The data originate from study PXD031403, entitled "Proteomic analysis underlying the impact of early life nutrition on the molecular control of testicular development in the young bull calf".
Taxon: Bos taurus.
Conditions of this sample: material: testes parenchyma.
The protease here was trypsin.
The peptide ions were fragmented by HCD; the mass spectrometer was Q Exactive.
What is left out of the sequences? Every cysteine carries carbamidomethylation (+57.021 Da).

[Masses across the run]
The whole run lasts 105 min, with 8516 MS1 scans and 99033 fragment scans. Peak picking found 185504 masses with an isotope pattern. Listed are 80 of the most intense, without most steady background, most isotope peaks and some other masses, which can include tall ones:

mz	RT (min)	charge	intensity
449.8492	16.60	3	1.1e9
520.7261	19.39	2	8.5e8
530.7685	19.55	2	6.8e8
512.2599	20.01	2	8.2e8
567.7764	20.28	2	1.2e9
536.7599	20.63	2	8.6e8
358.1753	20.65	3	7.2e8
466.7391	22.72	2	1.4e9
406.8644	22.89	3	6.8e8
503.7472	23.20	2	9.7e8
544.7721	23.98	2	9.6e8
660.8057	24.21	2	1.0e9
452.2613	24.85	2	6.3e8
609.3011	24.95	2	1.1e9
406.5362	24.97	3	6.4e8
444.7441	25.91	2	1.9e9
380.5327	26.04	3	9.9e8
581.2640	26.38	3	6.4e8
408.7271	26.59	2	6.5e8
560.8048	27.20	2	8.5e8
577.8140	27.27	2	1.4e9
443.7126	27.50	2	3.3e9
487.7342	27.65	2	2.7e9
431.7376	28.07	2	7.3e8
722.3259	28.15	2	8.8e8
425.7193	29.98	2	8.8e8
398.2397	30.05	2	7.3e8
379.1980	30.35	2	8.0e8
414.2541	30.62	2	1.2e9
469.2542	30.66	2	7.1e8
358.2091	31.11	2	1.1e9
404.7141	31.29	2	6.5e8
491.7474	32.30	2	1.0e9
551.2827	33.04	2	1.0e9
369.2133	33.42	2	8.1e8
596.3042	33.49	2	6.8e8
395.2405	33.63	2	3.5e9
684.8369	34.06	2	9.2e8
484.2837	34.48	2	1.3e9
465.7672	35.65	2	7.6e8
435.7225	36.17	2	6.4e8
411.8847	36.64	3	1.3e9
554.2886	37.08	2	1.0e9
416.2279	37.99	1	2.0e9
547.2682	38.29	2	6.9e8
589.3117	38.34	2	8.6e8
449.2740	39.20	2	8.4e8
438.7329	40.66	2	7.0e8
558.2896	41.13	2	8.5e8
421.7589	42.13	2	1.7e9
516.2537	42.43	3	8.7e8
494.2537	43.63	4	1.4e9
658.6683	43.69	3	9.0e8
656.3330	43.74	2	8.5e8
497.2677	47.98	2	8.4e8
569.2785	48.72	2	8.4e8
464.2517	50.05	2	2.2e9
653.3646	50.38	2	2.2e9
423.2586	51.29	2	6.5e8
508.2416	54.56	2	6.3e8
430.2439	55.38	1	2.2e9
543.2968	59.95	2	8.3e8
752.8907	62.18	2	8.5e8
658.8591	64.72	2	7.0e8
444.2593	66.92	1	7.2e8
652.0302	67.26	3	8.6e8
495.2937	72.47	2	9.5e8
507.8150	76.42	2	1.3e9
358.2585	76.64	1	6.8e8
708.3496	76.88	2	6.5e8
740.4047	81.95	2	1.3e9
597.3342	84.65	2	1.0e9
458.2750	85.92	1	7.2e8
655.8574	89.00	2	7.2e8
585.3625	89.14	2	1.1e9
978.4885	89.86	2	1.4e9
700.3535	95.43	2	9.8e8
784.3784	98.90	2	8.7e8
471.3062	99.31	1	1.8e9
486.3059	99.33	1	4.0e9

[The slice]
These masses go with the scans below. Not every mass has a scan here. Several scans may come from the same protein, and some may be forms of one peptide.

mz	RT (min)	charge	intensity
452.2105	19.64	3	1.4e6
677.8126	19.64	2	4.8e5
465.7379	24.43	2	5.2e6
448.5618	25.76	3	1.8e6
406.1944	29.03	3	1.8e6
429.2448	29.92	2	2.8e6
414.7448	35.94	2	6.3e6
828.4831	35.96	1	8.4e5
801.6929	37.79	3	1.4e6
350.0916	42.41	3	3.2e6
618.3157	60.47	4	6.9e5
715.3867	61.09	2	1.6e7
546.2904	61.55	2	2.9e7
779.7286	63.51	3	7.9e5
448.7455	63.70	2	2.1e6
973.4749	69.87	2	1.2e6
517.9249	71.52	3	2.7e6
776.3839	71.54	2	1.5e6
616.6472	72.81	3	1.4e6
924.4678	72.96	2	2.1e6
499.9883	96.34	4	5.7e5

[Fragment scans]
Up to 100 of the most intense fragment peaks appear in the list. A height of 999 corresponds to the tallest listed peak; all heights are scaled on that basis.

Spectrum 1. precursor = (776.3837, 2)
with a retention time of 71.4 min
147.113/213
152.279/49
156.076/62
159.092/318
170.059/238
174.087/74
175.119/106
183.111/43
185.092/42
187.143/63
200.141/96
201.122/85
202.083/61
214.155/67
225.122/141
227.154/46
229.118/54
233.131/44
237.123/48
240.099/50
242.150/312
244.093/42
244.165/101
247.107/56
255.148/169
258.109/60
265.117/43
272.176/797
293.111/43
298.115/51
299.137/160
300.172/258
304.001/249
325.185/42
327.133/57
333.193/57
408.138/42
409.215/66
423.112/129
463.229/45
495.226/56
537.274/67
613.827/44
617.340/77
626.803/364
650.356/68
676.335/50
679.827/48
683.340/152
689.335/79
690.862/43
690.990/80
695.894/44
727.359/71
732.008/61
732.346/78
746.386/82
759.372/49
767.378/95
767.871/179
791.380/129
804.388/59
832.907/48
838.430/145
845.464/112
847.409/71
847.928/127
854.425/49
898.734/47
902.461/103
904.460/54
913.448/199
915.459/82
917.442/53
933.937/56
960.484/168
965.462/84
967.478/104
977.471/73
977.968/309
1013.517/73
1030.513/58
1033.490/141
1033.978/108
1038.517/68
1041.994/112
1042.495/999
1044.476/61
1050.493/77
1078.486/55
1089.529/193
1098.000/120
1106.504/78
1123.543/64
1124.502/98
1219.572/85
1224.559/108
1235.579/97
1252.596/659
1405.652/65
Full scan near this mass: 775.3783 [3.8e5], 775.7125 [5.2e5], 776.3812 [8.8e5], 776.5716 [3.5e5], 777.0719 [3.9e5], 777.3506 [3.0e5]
Identified fragments:
y1: 147.113
immonium W: 159.092
a2: 272.176
b2: 300.172
y2: 333.193
int(YED): 408.138
b3: 463.229
y4: 617.340
y9²⁺: 626.803
y10²⁺: 683.340
y5: 746.386
precursor-H2O²⁺: 767.378
precursor-NH3²⁺: 767.871
y6: 845.464
y7: 960.484
y8: 1089.529
b9: 1219.572
y9-NH3: 1235.579
y9: 1252.596
b10: 1405.652
Peptide call: WIYEDVERQWK (confidence 99%)
From: Calumenin (CALU, A0A3Q1NC75)
Another precursor seems to contribute: LQEEMLQREEAESTLQSFR (3+, m/z 775.38): y1 175.119, b2 242.150, y4 537.274, y5 650.356, y8 967.478, y9 1038.517

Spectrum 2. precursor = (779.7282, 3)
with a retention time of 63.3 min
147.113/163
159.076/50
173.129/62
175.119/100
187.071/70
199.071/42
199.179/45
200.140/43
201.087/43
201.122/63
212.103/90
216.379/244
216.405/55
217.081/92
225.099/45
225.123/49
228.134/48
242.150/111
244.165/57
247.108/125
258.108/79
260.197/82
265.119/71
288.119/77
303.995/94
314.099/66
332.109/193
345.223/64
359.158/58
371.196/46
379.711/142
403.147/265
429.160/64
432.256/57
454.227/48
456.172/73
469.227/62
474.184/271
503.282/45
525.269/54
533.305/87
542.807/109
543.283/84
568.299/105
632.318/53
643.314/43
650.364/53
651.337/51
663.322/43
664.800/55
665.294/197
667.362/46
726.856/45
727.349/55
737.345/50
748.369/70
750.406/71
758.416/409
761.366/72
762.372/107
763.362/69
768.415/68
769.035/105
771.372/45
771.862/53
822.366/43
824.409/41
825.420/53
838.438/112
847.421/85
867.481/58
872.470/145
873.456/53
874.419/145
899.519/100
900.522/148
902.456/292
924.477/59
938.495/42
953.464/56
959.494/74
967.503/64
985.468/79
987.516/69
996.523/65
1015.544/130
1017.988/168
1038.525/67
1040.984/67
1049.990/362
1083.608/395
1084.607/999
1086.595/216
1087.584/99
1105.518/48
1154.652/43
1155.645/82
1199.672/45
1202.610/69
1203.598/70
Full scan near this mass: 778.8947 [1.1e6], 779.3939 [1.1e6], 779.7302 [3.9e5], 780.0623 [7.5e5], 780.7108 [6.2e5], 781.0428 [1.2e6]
Identified fragments:
y1: 175.119
y3: 345.223
y7-NH3²⁺: 371.196
y7²⁺: 379.711
y4: 432.256
y5: 533.305
b5: 568.299
b6: 667.362
b7-H2O: 750.406
y7: 758.416
b7: 768.415
b8: 867.481
y9: 959.494
b9: 996.523
Peptide call: VPEIEVTVEGPNNSNPQTSAVR (confidence 99%)
From: General transcription factor II-I (GTF2I, A7MB80)

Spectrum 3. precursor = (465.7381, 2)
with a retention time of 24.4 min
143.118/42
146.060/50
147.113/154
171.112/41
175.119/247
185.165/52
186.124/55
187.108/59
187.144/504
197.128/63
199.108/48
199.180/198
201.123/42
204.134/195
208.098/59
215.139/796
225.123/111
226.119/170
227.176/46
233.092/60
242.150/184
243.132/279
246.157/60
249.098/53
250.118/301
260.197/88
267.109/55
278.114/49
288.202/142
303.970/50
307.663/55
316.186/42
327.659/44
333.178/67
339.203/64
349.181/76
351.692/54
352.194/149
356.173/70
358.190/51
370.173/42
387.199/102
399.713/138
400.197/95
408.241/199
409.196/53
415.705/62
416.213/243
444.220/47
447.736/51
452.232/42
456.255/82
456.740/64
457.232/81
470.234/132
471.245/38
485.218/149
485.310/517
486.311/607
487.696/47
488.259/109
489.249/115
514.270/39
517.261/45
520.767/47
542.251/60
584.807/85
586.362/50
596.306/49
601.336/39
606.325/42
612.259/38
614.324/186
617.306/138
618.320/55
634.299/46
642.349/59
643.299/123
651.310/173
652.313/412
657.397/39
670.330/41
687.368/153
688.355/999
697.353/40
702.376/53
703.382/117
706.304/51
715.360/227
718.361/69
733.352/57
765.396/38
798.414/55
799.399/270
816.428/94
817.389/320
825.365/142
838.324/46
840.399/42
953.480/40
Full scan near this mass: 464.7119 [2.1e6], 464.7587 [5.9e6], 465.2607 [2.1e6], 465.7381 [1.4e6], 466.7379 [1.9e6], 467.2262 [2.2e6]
Identified fragments:
y1: 147.113
y2-H2O: 186.124
y2-NH3: 187.108
y2: 204.134
a2: 215.139
b2-H2O: 225.123
b2: 243.132
y3: 333.178
int(AFH): 356.173
y7-H2O²⁺: 400.197
y7²⁺: 409.196
y4-H2O: 452.232
precursor-H2O²⁺: 456.740
precursor-NH3²⁺: 457.232
y4: 470.234
int(EAFH): 485.218
y5: 617.306
y6-H2O: 670.330
y7: 817.389
Peptide call: LEAFHEGK (confidence 99%)
From: Scaffold attachment factor B2 (SAFB2, A0AAA9S1Z4)

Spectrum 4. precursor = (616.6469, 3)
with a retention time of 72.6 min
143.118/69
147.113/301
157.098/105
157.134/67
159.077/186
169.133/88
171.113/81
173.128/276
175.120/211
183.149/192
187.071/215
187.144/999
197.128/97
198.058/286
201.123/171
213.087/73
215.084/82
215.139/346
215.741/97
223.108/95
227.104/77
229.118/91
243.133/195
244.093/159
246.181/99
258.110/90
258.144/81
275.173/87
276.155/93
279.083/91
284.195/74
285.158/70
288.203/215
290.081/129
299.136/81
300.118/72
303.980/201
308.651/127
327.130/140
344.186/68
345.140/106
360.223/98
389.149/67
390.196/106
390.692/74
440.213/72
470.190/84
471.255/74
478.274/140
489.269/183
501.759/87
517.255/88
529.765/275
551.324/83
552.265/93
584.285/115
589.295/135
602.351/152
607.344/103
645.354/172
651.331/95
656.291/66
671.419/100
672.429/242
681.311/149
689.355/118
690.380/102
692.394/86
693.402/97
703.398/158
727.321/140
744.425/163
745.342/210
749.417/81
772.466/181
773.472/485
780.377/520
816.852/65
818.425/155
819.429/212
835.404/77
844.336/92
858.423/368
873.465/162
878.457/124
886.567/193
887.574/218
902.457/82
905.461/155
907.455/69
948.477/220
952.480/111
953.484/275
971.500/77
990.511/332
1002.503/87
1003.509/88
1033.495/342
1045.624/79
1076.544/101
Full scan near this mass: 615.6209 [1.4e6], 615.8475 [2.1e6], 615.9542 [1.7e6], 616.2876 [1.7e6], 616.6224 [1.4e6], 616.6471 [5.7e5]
Identified fragments:
y1: 147.113
a2: 169.133
b2: 197.128
y2-H2O: 258.144
y2: 276.155
y5²⁺: 308.651
y3: 390.196
b6: 651.331
y6-H2O: 727.321
y6: 745.342
b7: 780.377
y7: 858.423
y8-H2O: 953.484
y8: 971.500
b9: 990.511
Peptide call: VPPDIEEPLLEPENEK (confidence 99%)
From: Scaffold attachment factor B2 (SAFB2, A0AAA9S1Z4)

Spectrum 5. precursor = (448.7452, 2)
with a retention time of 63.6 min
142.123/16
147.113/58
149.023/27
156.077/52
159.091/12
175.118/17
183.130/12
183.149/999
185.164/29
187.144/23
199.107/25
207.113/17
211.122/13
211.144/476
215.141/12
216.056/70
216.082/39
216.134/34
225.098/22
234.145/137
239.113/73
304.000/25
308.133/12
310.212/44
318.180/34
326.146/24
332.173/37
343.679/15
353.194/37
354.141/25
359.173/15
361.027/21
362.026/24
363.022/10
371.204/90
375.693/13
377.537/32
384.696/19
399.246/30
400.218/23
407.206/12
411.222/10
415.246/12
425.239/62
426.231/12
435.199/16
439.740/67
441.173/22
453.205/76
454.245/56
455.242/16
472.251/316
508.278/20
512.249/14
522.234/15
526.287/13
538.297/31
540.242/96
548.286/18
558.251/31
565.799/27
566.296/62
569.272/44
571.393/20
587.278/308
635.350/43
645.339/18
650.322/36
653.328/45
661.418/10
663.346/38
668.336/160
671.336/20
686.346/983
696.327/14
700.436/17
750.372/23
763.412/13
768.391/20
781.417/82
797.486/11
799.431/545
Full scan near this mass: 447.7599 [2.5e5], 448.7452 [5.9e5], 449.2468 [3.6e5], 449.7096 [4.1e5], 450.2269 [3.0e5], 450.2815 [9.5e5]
Identified fragments:
y1: 147.113
a2: 183.149
b2: 211.144
y6²⁺: 343.679
y7²⁺: 400.218
b4: 411.222
precursor-H2O²⁺: 439.740
b6: 653.328
y6-H2O: 668.336
y6: 686.346
b7: 750.372
y7-H2O: 781.417
y7: 799.431
Peptide call: PLEAQNPK (confidence 80%)
From: KLF transcription factor 8 (KLF8, A0AAA9TG16), if the peptide is right

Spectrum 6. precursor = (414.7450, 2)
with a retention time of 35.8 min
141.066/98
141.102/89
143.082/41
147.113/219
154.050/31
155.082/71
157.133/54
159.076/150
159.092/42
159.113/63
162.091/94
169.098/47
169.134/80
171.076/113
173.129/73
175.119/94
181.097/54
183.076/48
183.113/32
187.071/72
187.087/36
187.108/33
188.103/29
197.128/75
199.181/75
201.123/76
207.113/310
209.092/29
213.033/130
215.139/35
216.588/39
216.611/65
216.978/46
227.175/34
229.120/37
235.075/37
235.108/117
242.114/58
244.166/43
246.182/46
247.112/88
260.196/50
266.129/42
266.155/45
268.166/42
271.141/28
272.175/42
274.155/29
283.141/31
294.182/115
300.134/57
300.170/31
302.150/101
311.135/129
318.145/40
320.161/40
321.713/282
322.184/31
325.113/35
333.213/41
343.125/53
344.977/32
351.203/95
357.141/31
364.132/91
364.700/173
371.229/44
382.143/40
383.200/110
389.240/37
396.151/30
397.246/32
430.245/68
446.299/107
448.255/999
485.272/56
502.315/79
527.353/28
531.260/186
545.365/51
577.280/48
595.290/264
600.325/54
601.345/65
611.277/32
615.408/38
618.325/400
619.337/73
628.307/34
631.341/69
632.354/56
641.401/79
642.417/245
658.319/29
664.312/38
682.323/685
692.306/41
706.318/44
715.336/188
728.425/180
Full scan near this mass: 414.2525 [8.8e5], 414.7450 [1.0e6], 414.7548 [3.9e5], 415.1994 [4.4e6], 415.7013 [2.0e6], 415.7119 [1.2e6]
Identified fragments:
y1: 147.113
a2: 159.076
b2: 187.071
y4-NH3²⁺: 215.139
y2: 246.182
y6²⁺: 321.713
y3: 333.213
y4: 446.299
y5-H2O: 527.353
y5: 545.365
y6: 642.417
Peptide call: GEPVISVK (confidence 99%)
From: Scaffold attachment factor B2 (SAFB2, A0AAA9S1Z4)
Another precursor seems to contribute: FSM(ox)PGFK (2+, m/z 415.20): b2 235.108, y2 294.182, y3 351.203, b3 382.143, y4 448.255, y5 595.290, y6 682.323

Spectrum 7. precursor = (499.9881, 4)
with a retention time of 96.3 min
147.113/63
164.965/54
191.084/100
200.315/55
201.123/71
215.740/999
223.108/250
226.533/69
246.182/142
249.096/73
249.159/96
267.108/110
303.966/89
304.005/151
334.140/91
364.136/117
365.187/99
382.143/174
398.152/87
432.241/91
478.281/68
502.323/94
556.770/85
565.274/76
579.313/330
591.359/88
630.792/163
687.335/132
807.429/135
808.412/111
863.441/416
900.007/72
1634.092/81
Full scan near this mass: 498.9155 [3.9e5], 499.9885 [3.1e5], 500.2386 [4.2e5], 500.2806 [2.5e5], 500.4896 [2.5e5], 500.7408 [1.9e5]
Identified fragments:
y1: 147.113
a2: 191.084
b3-H2O: 364.136
b3: 382.143
y9²⁺: 565.274
y10²⁺: 630.792
y11²⁺: 687.335
y7: 863.441
Peptide call: MSYLELMEHPFFTSHK (confidence 90%)
From: a variant or close relative of Dual specificity mitogen-activated protein kinase kinase 6 (MAP2K6, Q5E9X2)

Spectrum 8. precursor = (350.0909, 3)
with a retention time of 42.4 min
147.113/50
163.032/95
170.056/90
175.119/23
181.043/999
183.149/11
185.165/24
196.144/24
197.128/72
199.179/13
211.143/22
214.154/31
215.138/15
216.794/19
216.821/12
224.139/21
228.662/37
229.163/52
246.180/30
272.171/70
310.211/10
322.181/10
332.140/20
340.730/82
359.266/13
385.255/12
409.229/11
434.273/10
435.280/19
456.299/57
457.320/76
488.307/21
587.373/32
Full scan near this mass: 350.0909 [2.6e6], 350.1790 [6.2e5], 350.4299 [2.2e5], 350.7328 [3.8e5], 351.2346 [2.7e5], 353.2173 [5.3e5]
Identified fragments: -
Peptide call: unknown

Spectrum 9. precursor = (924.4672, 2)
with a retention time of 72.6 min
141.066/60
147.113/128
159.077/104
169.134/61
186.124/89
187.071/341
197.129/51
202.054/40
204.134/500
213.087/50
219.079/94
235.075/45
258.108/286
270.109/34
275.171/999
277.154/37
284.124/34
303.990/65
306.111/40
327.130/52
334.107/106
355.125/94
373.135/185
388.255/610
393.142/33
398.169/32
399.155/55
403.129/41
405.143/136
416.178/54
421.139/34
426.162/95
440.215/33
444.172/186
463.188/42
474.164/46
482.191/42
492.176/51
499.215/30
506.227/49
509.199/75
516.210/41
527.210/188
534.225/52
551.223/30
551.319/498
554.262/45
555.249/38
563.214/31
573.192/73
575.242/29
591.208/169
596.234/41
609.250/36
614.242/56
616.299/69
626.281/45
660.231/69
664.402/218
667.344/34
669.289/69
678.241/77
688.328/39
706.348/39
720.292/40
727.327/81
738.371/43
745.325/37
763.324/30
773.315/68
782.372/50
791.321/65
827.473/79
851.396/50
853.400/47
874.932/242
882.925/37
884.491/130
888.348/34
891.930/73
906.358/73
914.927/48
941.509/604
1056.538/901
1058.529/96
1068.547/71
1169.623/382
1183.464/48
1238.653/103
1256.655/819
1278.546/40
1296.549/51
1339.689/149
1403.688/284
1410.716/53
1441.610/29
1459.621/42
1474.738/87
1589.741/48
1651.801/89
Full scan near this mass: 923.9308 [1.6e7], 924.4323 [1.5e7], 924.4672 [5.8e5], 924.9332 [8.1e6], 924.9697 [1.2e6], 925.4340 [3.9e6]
The same neutral mass as scan 4, at another charge and at about the same time. The peaks in common include scan 4's b2, y1 and y6.
Identified fragments:
y1: 147.113
a2: 169.134
b2: 197.129
y5: 616.299
y6-H2O: 727.327
y6: 745.325
y15²⁺: 874.932
y9: 1068.547
y14: 1651.801
Peptide call: VPPDIEEPLLEPENEK (confidence 90%)
From: Scaffold attachment factor B2 (SAFB2, A0AAA9S1Z4)
Another precursor seems to contribute: GEADAM(ox)SLDGGYLYIAGK (2+, m/z 923.93): b2 187.071, y2 204.134, b3 258.108, y3 275.171, b4 373.135, y4 388.255, b5 444.172, y5 551.319, b6 591.208, y6 664.402, b7 678.241, b8 791.321, y8 884.491, y9 941.509, y10 1056.538, y11 1169.623, y12 1256.655, y13 1403.688, y15 1589.741

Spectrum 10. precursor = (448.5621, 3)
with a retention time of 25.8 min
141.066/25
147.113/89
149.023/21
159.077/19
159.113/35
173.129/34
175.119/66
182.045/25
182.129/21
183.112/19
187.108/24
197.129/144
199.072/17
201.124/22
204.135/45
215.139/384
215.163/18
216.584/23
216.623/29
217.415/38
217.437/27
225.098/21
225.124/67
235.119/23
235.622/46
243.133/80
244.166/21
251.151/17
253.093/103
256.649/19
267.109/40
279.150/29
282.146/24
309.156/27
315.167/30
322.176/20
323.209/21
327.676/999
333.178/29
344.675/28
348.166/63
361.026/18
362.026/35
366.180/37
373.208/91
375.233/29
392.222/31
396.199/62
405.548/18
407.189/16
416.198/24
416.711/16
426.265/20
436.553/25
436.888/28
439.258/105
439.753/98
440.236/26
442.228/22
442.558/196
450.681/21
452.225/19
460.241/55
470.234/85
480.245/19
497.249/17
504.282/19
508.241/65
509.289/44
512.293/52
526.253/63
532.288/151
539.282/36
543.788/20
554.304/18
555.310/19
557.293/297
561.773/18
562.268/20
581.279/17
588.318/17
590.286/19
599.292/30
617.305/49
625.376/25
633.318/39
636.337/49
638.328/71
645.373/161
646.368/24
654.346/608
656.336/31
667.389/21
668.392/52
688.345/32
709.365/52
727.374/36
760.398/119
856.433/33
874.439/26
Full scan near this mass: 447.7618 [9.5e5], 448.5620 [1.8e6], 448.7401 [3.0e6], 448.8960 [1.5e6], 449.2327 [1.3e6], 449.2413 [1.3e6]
Against scan 3, this peptide measures about 413.20 Da heavier. The peaks in common include that scan's y1, y2, y3, y4 and y5. Moved by the same mass: scan 3's b2 to 656.336 (b5 here).
Identified fragments:
y1: 147.113
y2-NH3: 187.108
y2: 204.135
y4²⁺: 235.622
y5²⁺: 309.156
y3-H2O: 315.167
y3: 333.178
y6²⁺: 344.675
b3-H2O: 396.199
y10³⁺: 405.548
precursor-H2O³⁺: 442.558
y4-H2O: 452.225
y4: 470.234
b8-H2O²⁺: 497.249
b4-H2O: 509.289
y9²⁺: 543.788
b9-H2O²⁺: 561.773
b9-NH3²⁺: 562.268
b10-H2O²⁺: 590.286
b10²⁺: 599.292
y5: 617.305
b5-H2O: 638.328
b5: 656.336
y6: 688.345
b6-H2O: 709.365
b6: 727.374
b7-H2O: 856.433
b7: 874.439
Peptide call: EQRLEAFHEGK (confidence 99%)
From: Scaffold attachment factor B2 (SAFB2, A0AAA9S1Z4)
Another precursor seems to contribute: HDLPPYR (2+, m/z 449.23): y1 175.119, b2 253.093, b3 366.180, y4 532.288, y5 645.373, y6 760.398

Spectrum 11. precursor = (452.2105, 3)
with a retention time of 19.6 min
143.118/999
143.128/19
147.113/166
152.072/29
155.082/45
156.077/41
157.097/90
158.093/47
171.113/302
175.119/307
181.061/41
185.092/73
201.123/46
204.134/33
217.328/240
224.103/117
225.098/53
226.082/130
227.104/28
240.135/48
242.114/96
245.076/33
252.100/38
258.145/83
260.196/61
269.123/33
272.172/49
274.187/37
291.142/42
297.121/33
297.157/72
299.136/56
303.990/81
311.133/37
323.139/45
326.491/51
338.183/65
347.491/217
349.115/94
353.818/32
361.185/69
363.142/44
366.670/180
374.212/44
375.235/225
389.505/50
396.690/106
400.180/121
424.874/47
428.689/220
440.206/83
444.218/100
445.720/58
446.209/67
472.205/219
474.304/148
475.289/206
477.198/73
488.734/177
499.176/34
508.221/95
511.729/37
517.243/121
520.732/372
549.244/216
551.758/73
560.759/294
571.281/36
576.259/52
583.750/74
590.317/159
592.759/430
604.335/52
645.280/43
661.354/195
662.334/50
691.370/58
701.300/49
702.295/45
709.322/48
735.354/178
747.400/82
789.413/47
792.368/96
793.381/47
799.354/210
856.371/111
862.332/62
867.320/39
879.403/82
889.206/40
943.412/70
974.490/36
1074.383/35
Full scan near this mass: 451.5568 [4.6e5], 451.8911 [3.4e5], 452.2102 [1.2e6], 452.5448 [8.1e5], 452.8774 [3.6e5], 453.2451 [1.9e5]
Identified fragments:
a2: 143.118
int(GP): 155.082
int(PS-CO): 157.097
y1-NH3: 158.093
b2: 171.113
y1: 175.119
int(PS): 185.092
int(LS): 201.123
int(SGP-H2O): 224.103
b3-H2O: 240.135
int(SGP): 242.114
b3: 258.145
y5-CH4SO²⁺: 291.142
b4-H2O: 297.157
int(GPSG): 299.136
y5²⁺: 323.139
y3: 361.185
y8-CH4SO²⁺: 396.690
y7²⁺: 400.180
y8²⁺: 428.689
y9-CH4SO²⁺: 440.206
y4-CH4SO: 444.218
precursor-H2O³⁺: 446.209
y9²⁺: 472.205
y10-CH4SO²⁺: 488.734
y4: 508.221
y10-H2O²⁺: 511.729
y11-CH4SO²⁺: 517.243
y10²⁺: 520.732
y11²⁺: 549.244
y12-CH4SO²⁺: 560.759
y12-H2O²⁺: 583.750
y12²⁺: 592.759
y5: 645.280
y6: 702.295
y7-CH4SO: 735.354
y7: 799.354
y8: 856.371
y9-CH4SO: 879.403
y9: 943.412
Peptide call: GLSGPSGPGHM(ox)ADR (confidence 99%)
From: Scaffold attachment factor B2 (SAFB2, A0AAA9S1Z4)

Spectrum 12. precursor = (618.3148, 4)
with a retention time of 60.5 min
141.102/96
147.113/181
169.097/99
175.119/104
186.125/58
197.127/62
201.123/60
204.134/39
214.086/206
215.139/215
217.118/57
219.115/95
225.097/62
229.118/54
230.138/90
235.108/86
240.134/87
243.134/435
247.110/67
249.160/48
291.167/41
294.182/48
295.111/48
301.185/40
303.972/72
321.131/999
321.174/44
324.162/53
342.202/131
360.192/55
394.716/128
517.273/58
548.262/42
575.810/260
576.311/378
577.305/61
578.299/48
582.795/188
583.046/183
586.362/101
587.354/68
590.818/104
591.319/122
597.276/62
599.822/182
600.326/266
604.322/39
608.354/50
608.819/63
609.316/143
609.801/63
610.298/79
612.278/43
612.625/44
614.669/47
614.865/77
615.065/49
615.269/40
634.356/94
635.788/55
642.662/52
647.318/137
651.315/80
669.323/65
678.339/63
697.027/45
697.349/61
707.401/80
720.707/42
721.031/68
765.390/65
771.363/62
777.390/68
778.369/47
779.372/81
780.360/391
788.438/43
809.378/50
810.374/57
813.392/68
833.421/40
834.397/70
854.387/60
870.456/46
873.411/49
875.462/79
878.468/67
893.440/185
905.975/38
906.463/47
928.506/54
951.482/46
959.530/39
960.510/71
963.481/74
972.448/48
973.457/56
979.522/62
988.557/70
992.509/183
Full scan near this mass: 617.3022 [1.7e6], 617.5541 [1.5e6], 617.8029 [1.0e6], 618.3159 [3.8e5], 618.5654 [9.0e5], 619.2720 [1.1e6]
Identified fragments:
y1: 175.119
b3: 240.134
y5²⁺: 324.162
y21⁴⁺: 582.795
y21⁴⁺ M+1: 583.046
y16³⁺: 604.322
y17³⁺: 642.662
y5: 647.318
y15²⁺: 870.456
y16²⁺: 905.975
y17²⁺: 963.481
Peptide call: AAPAAYDASDTHLQILGKPVM(ox)ER (confidence 90%)
From: Guanidinoacetate N-methyltransferase (GAMT, Q2TBQ3)
Another precursor seems to contribute: IEVIEIM(ox)TDR (2+, m/z 617.82): b2 243.134, b3 342.202, y5 651.315, y7 893.440, y8 992.509

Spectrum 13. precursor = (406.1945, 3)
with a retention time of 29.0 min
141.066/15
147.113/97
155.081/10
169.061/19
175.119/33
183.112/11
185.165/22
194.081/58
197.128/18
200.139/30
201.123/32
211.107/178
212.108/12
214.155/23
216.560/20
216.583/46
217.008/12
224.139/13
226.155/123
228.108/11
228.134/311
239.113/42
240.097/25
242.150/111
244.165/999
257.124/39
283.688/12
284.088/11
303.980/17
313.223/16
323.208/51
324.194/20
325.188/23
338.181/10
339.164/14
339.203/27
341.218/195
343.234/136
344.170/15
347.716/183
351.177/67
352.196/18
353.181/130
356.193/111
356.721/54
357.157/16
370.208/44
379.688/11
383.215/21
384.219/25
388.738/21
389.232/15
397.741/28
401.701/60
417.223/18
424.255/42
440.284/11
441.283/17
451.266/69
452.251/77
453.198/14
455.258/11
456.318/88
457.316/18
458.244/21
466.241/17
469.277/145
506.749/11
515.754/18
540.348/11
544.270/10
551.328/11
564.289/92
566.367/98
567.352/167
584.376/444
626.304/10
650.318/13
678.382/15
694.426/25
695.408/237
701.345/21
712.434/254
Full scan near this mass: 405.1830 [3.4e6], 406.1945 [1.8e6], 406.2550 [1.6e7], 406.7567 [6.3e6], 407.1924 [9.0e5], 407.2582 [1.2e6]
Identified fragments:
b2-H2O: 169.061
y1: 175.119
b3-H2O: 284.088
y5²⁺: 351.177
y6²⁺: 401.701
y3: 417.223
y7²⁺: 458.244
y8-H2O²⁺: 506.749
y8²⁺: 515.754
y9²⁺: 544.270
y4: 564.289
y5: 701.345
Peptide call: EGDLTHFNQR (confidence 90%)
From: Xanthine dehydrogenase/oxidase (XDH, P80457)
Another precursor seems to contribute: VQQLVPK (2+, m/z 406.25): y1 147.113, b2 228.134, y2 244.165, y3 343.234, b3 356.193, y4 456.318, b4 469.277, y5 584.376, y6 712.434

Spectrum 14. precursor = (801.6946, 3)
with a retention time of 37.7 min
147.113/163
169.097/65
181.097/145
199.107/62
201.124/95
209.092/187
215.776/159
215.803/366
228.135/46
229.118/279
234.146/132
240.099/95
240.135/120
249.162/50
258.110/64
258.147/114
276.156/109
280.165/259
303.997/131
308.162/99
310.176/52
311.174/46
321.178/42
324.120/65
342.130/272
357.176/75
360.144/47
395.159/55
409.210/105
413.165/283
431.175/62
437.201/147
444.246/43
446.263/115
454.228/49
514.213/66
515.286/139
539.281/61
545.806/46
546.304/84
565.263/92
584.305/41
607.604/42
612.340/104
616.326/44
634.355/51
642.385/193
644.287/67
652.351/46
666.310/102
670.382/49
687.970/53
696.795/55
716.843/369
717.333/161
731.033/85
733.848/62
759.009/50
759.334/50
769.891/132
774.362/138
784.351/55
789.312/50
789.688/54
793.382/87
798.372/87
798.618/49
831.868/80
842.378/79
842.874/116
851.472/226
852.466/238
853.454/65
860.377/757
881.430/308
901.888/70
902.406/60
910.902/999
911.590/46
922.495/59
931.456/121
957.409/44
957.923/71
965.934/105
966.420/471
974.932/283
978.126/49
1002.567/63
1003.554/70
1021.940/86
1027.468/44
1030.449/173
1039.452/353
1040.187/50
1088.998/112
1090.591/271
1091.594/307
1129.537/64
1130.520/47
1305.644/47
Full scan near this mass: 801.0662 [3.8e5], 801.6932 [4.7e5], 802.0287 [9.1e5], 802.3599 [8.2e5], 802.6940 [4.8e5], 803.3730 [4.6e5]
Identified fragments:
y1: 147.113
a2: 199.107
int(VE-CO): 201.124
b2-H2O: 209.092
int(VE): 229.118
int(EQ-H2O): 240.099
int(EQ): 258.110
y2-H2O: 258.147
y2: 276.156
b3-H2O: 308.162
int(VEQ): 357.176
b4-H2O: 437.201
y4: 446.263
int(PVEQ): 454.228
b5-H2O: 565.263
y6: 642.385
b6-H2O: 666.310
y12²⁺: 716.843
y13²⁺: 774.362
y14²⁺: 831.868
y15²⁺: 860.377
y16-H2O²⁺: 901.888
y16²⁺: 910.902
y8: 931.456
y17-H2O²⁺: 965.934
y17-NH3²⁺: 966.420
y17²⁺: 974.932
y18-H2O²⁺: 1030.449
y18²⁺: 1039.452
y19²⁺: 1088.998
y10-NH3: 1130.520
Peptide call: EPVEQTGDDERTDCEPVGLEK (confidence 99%)
From: Scaffold attachment factor B2 (SAFB2, A0AAA9S1Z4)

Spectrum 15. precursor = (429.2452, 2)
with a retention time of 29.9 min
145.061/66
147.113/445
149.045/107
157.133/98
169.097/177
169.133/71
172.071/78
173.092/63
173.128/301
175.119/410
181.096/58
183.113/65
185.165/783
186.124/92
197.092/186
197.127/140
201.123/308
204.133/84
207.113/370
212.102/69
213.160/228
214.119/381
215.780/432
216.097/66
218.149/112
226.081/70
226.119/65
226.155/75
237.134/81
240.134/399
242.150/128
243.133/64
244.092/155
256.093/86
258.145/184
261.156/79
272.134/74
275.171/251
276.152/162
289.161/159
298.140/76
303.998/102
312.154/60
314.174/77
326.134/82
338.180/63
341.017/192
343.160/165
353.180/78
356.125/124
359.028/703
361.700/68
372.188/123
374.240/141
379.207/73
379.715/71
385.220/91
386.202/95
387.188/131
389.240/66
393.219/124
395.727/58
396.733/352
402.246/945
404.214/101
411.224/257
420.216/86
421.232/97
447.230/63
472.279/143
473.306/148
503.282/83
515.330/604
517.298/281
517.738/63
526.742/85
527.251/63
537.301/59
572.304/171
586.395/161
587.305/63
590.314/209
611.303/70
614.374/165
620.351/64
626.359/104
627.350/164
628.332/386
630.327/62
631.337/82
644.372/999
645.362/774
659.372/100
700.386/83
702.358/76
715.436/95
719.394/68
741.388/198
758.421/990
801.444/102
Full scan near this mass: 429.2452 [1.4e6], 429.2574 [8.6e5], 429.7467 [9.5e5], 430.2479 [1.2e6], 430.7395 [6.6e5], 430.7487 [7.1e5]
Identified fragments:
y1: 175.119
a2: 186.124
b2-NH3: 197.092
b2: 214.119
y2-NH3: 272.134
y2: 289.161
y5-NH3²⁺: 314.174
b3-NH3: 326.134
b3: 343.160
y6²⁺: 379.715
y3-NH3: 385.220
y3: 402.246
y4: 515.330
y5-H2O: 626.359
y5-NH3: 627.350
y5: 644.372
y6-NH3: 741.388
y6: 758.421
Peptide call: VNEILNR (confidence 99%)
From: Coiled-coil domain-containing protein 25 (CCDC25, Q3SZX8)

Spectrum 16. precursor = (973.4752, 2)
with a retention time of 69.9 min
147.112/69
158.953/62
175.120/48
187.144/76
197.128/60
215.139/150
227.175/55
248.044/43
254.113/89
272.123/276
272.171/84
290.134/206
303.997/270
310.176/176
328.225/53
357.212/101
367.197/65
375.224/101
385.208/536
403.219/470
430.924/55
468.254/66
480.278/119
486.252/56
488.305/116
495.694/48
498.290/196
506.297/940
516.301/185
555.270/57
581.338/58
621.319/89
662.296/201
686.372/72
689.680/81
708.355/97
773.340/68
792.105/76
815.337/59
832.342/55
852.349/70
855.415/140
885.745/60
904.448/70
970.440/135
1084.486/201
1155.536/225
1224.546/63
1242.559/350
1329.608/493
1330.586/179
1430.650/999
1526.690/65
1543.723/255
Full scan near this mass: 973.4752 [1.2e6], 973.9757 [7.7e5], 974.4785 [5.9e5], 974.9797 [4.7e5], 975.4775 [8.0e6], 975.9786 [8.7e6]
Identified fragments:
y1: 147.112
int(TL-CO): 187.144
int(PV): 197.128
int(TL): 215.139
int(LI): 227.175
b3-H2O: 272.123
b3: 290.134
y2: 310.176
int(TLI): 328.225
a4: 375.224
b4-H2O: 385.208
b4: 403.219
a5: 488.305
b5-H2O: 498.290
y4: 506.297
b5: 516.301
y5: 621.319
b7-H2O: 686.372
y6: 708.355
y7: 855.415
y8: 970.440
y9: 1084.486
y10: 1155.536
y11-H2O: 1224.546
y11: 1242.559
y12: 1329.608
y13: 1430.650
y14-NH3: 1526.690
y14: 1543.723
Peptide call: TSTLITSSANDFSDPVYK (confidence 99%)
From: 3'-5' exoribonuclease 1 (THEX1, Q32LA2)

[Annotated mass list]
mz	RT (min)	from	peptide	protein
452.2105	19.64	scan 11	GLSGPSGPGHM(ox)ADR	SAFB2
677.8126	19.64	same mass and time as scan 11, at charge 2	GLSGPSGPGHM(ox)ADR	SAFB2
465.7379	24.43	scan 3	LEAFHEGK	SAFB2
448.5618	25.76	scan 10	EQRLEAFHEGK	SAFB2
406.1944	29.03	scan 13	EGDLTHFNQR	XDH
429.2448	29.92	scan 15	VNEILNR	CCDC25
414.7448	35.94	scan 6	GEPVISVK	SAFB2
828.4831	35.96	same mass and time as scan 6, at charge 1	GEPVISVK	SAFB2
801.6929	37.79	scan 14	EPVEQTGDDERTDCEPVGLEK	SAFB2
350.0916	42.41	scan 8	unknown	-
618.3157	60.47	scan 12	AAPAAYDASDTHLQILGKPVM(ox)ER	GAMT
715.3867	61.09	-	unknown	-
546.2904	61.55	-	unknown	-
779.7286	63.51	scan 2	VPEIEVTVEGPNNSNPQTSAVR	GTF2I
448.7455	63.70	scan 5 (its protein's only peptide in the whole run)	PLEAQNPK (uncertain)	KLF8, if the peptide is right (rests on one peptide)
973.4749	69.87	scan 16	TSTLITSSANDFSDPVYK	THEX1
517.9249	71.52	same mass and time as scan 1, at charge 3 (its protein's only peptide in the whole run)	WIYEDVERQWK	CALU (rests on one peptide)
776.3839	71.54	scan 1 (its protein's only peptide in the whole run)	WIYEDVERQWK	CALU (rests on one peptide)
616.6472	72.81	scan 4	VPPDIEEPLLEPENEK	SAFB2
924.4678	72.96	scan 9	VPPDIEEPLLEPENEK	SAFB2
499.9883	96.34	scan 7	MSYLELMEHPFFTSHK	a variant or close relative of MAP2K6

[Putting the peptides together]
- Scans 3, 4, 6, 9, 10, 11 and 14: 6 peptides of Scaffold attachment factor B2 (SAFB2, A0AAA9S1Z4). These scans cover residues 303-318, 398-418, 682-689, 751-761 and 1011-1024 of its 1076 residues.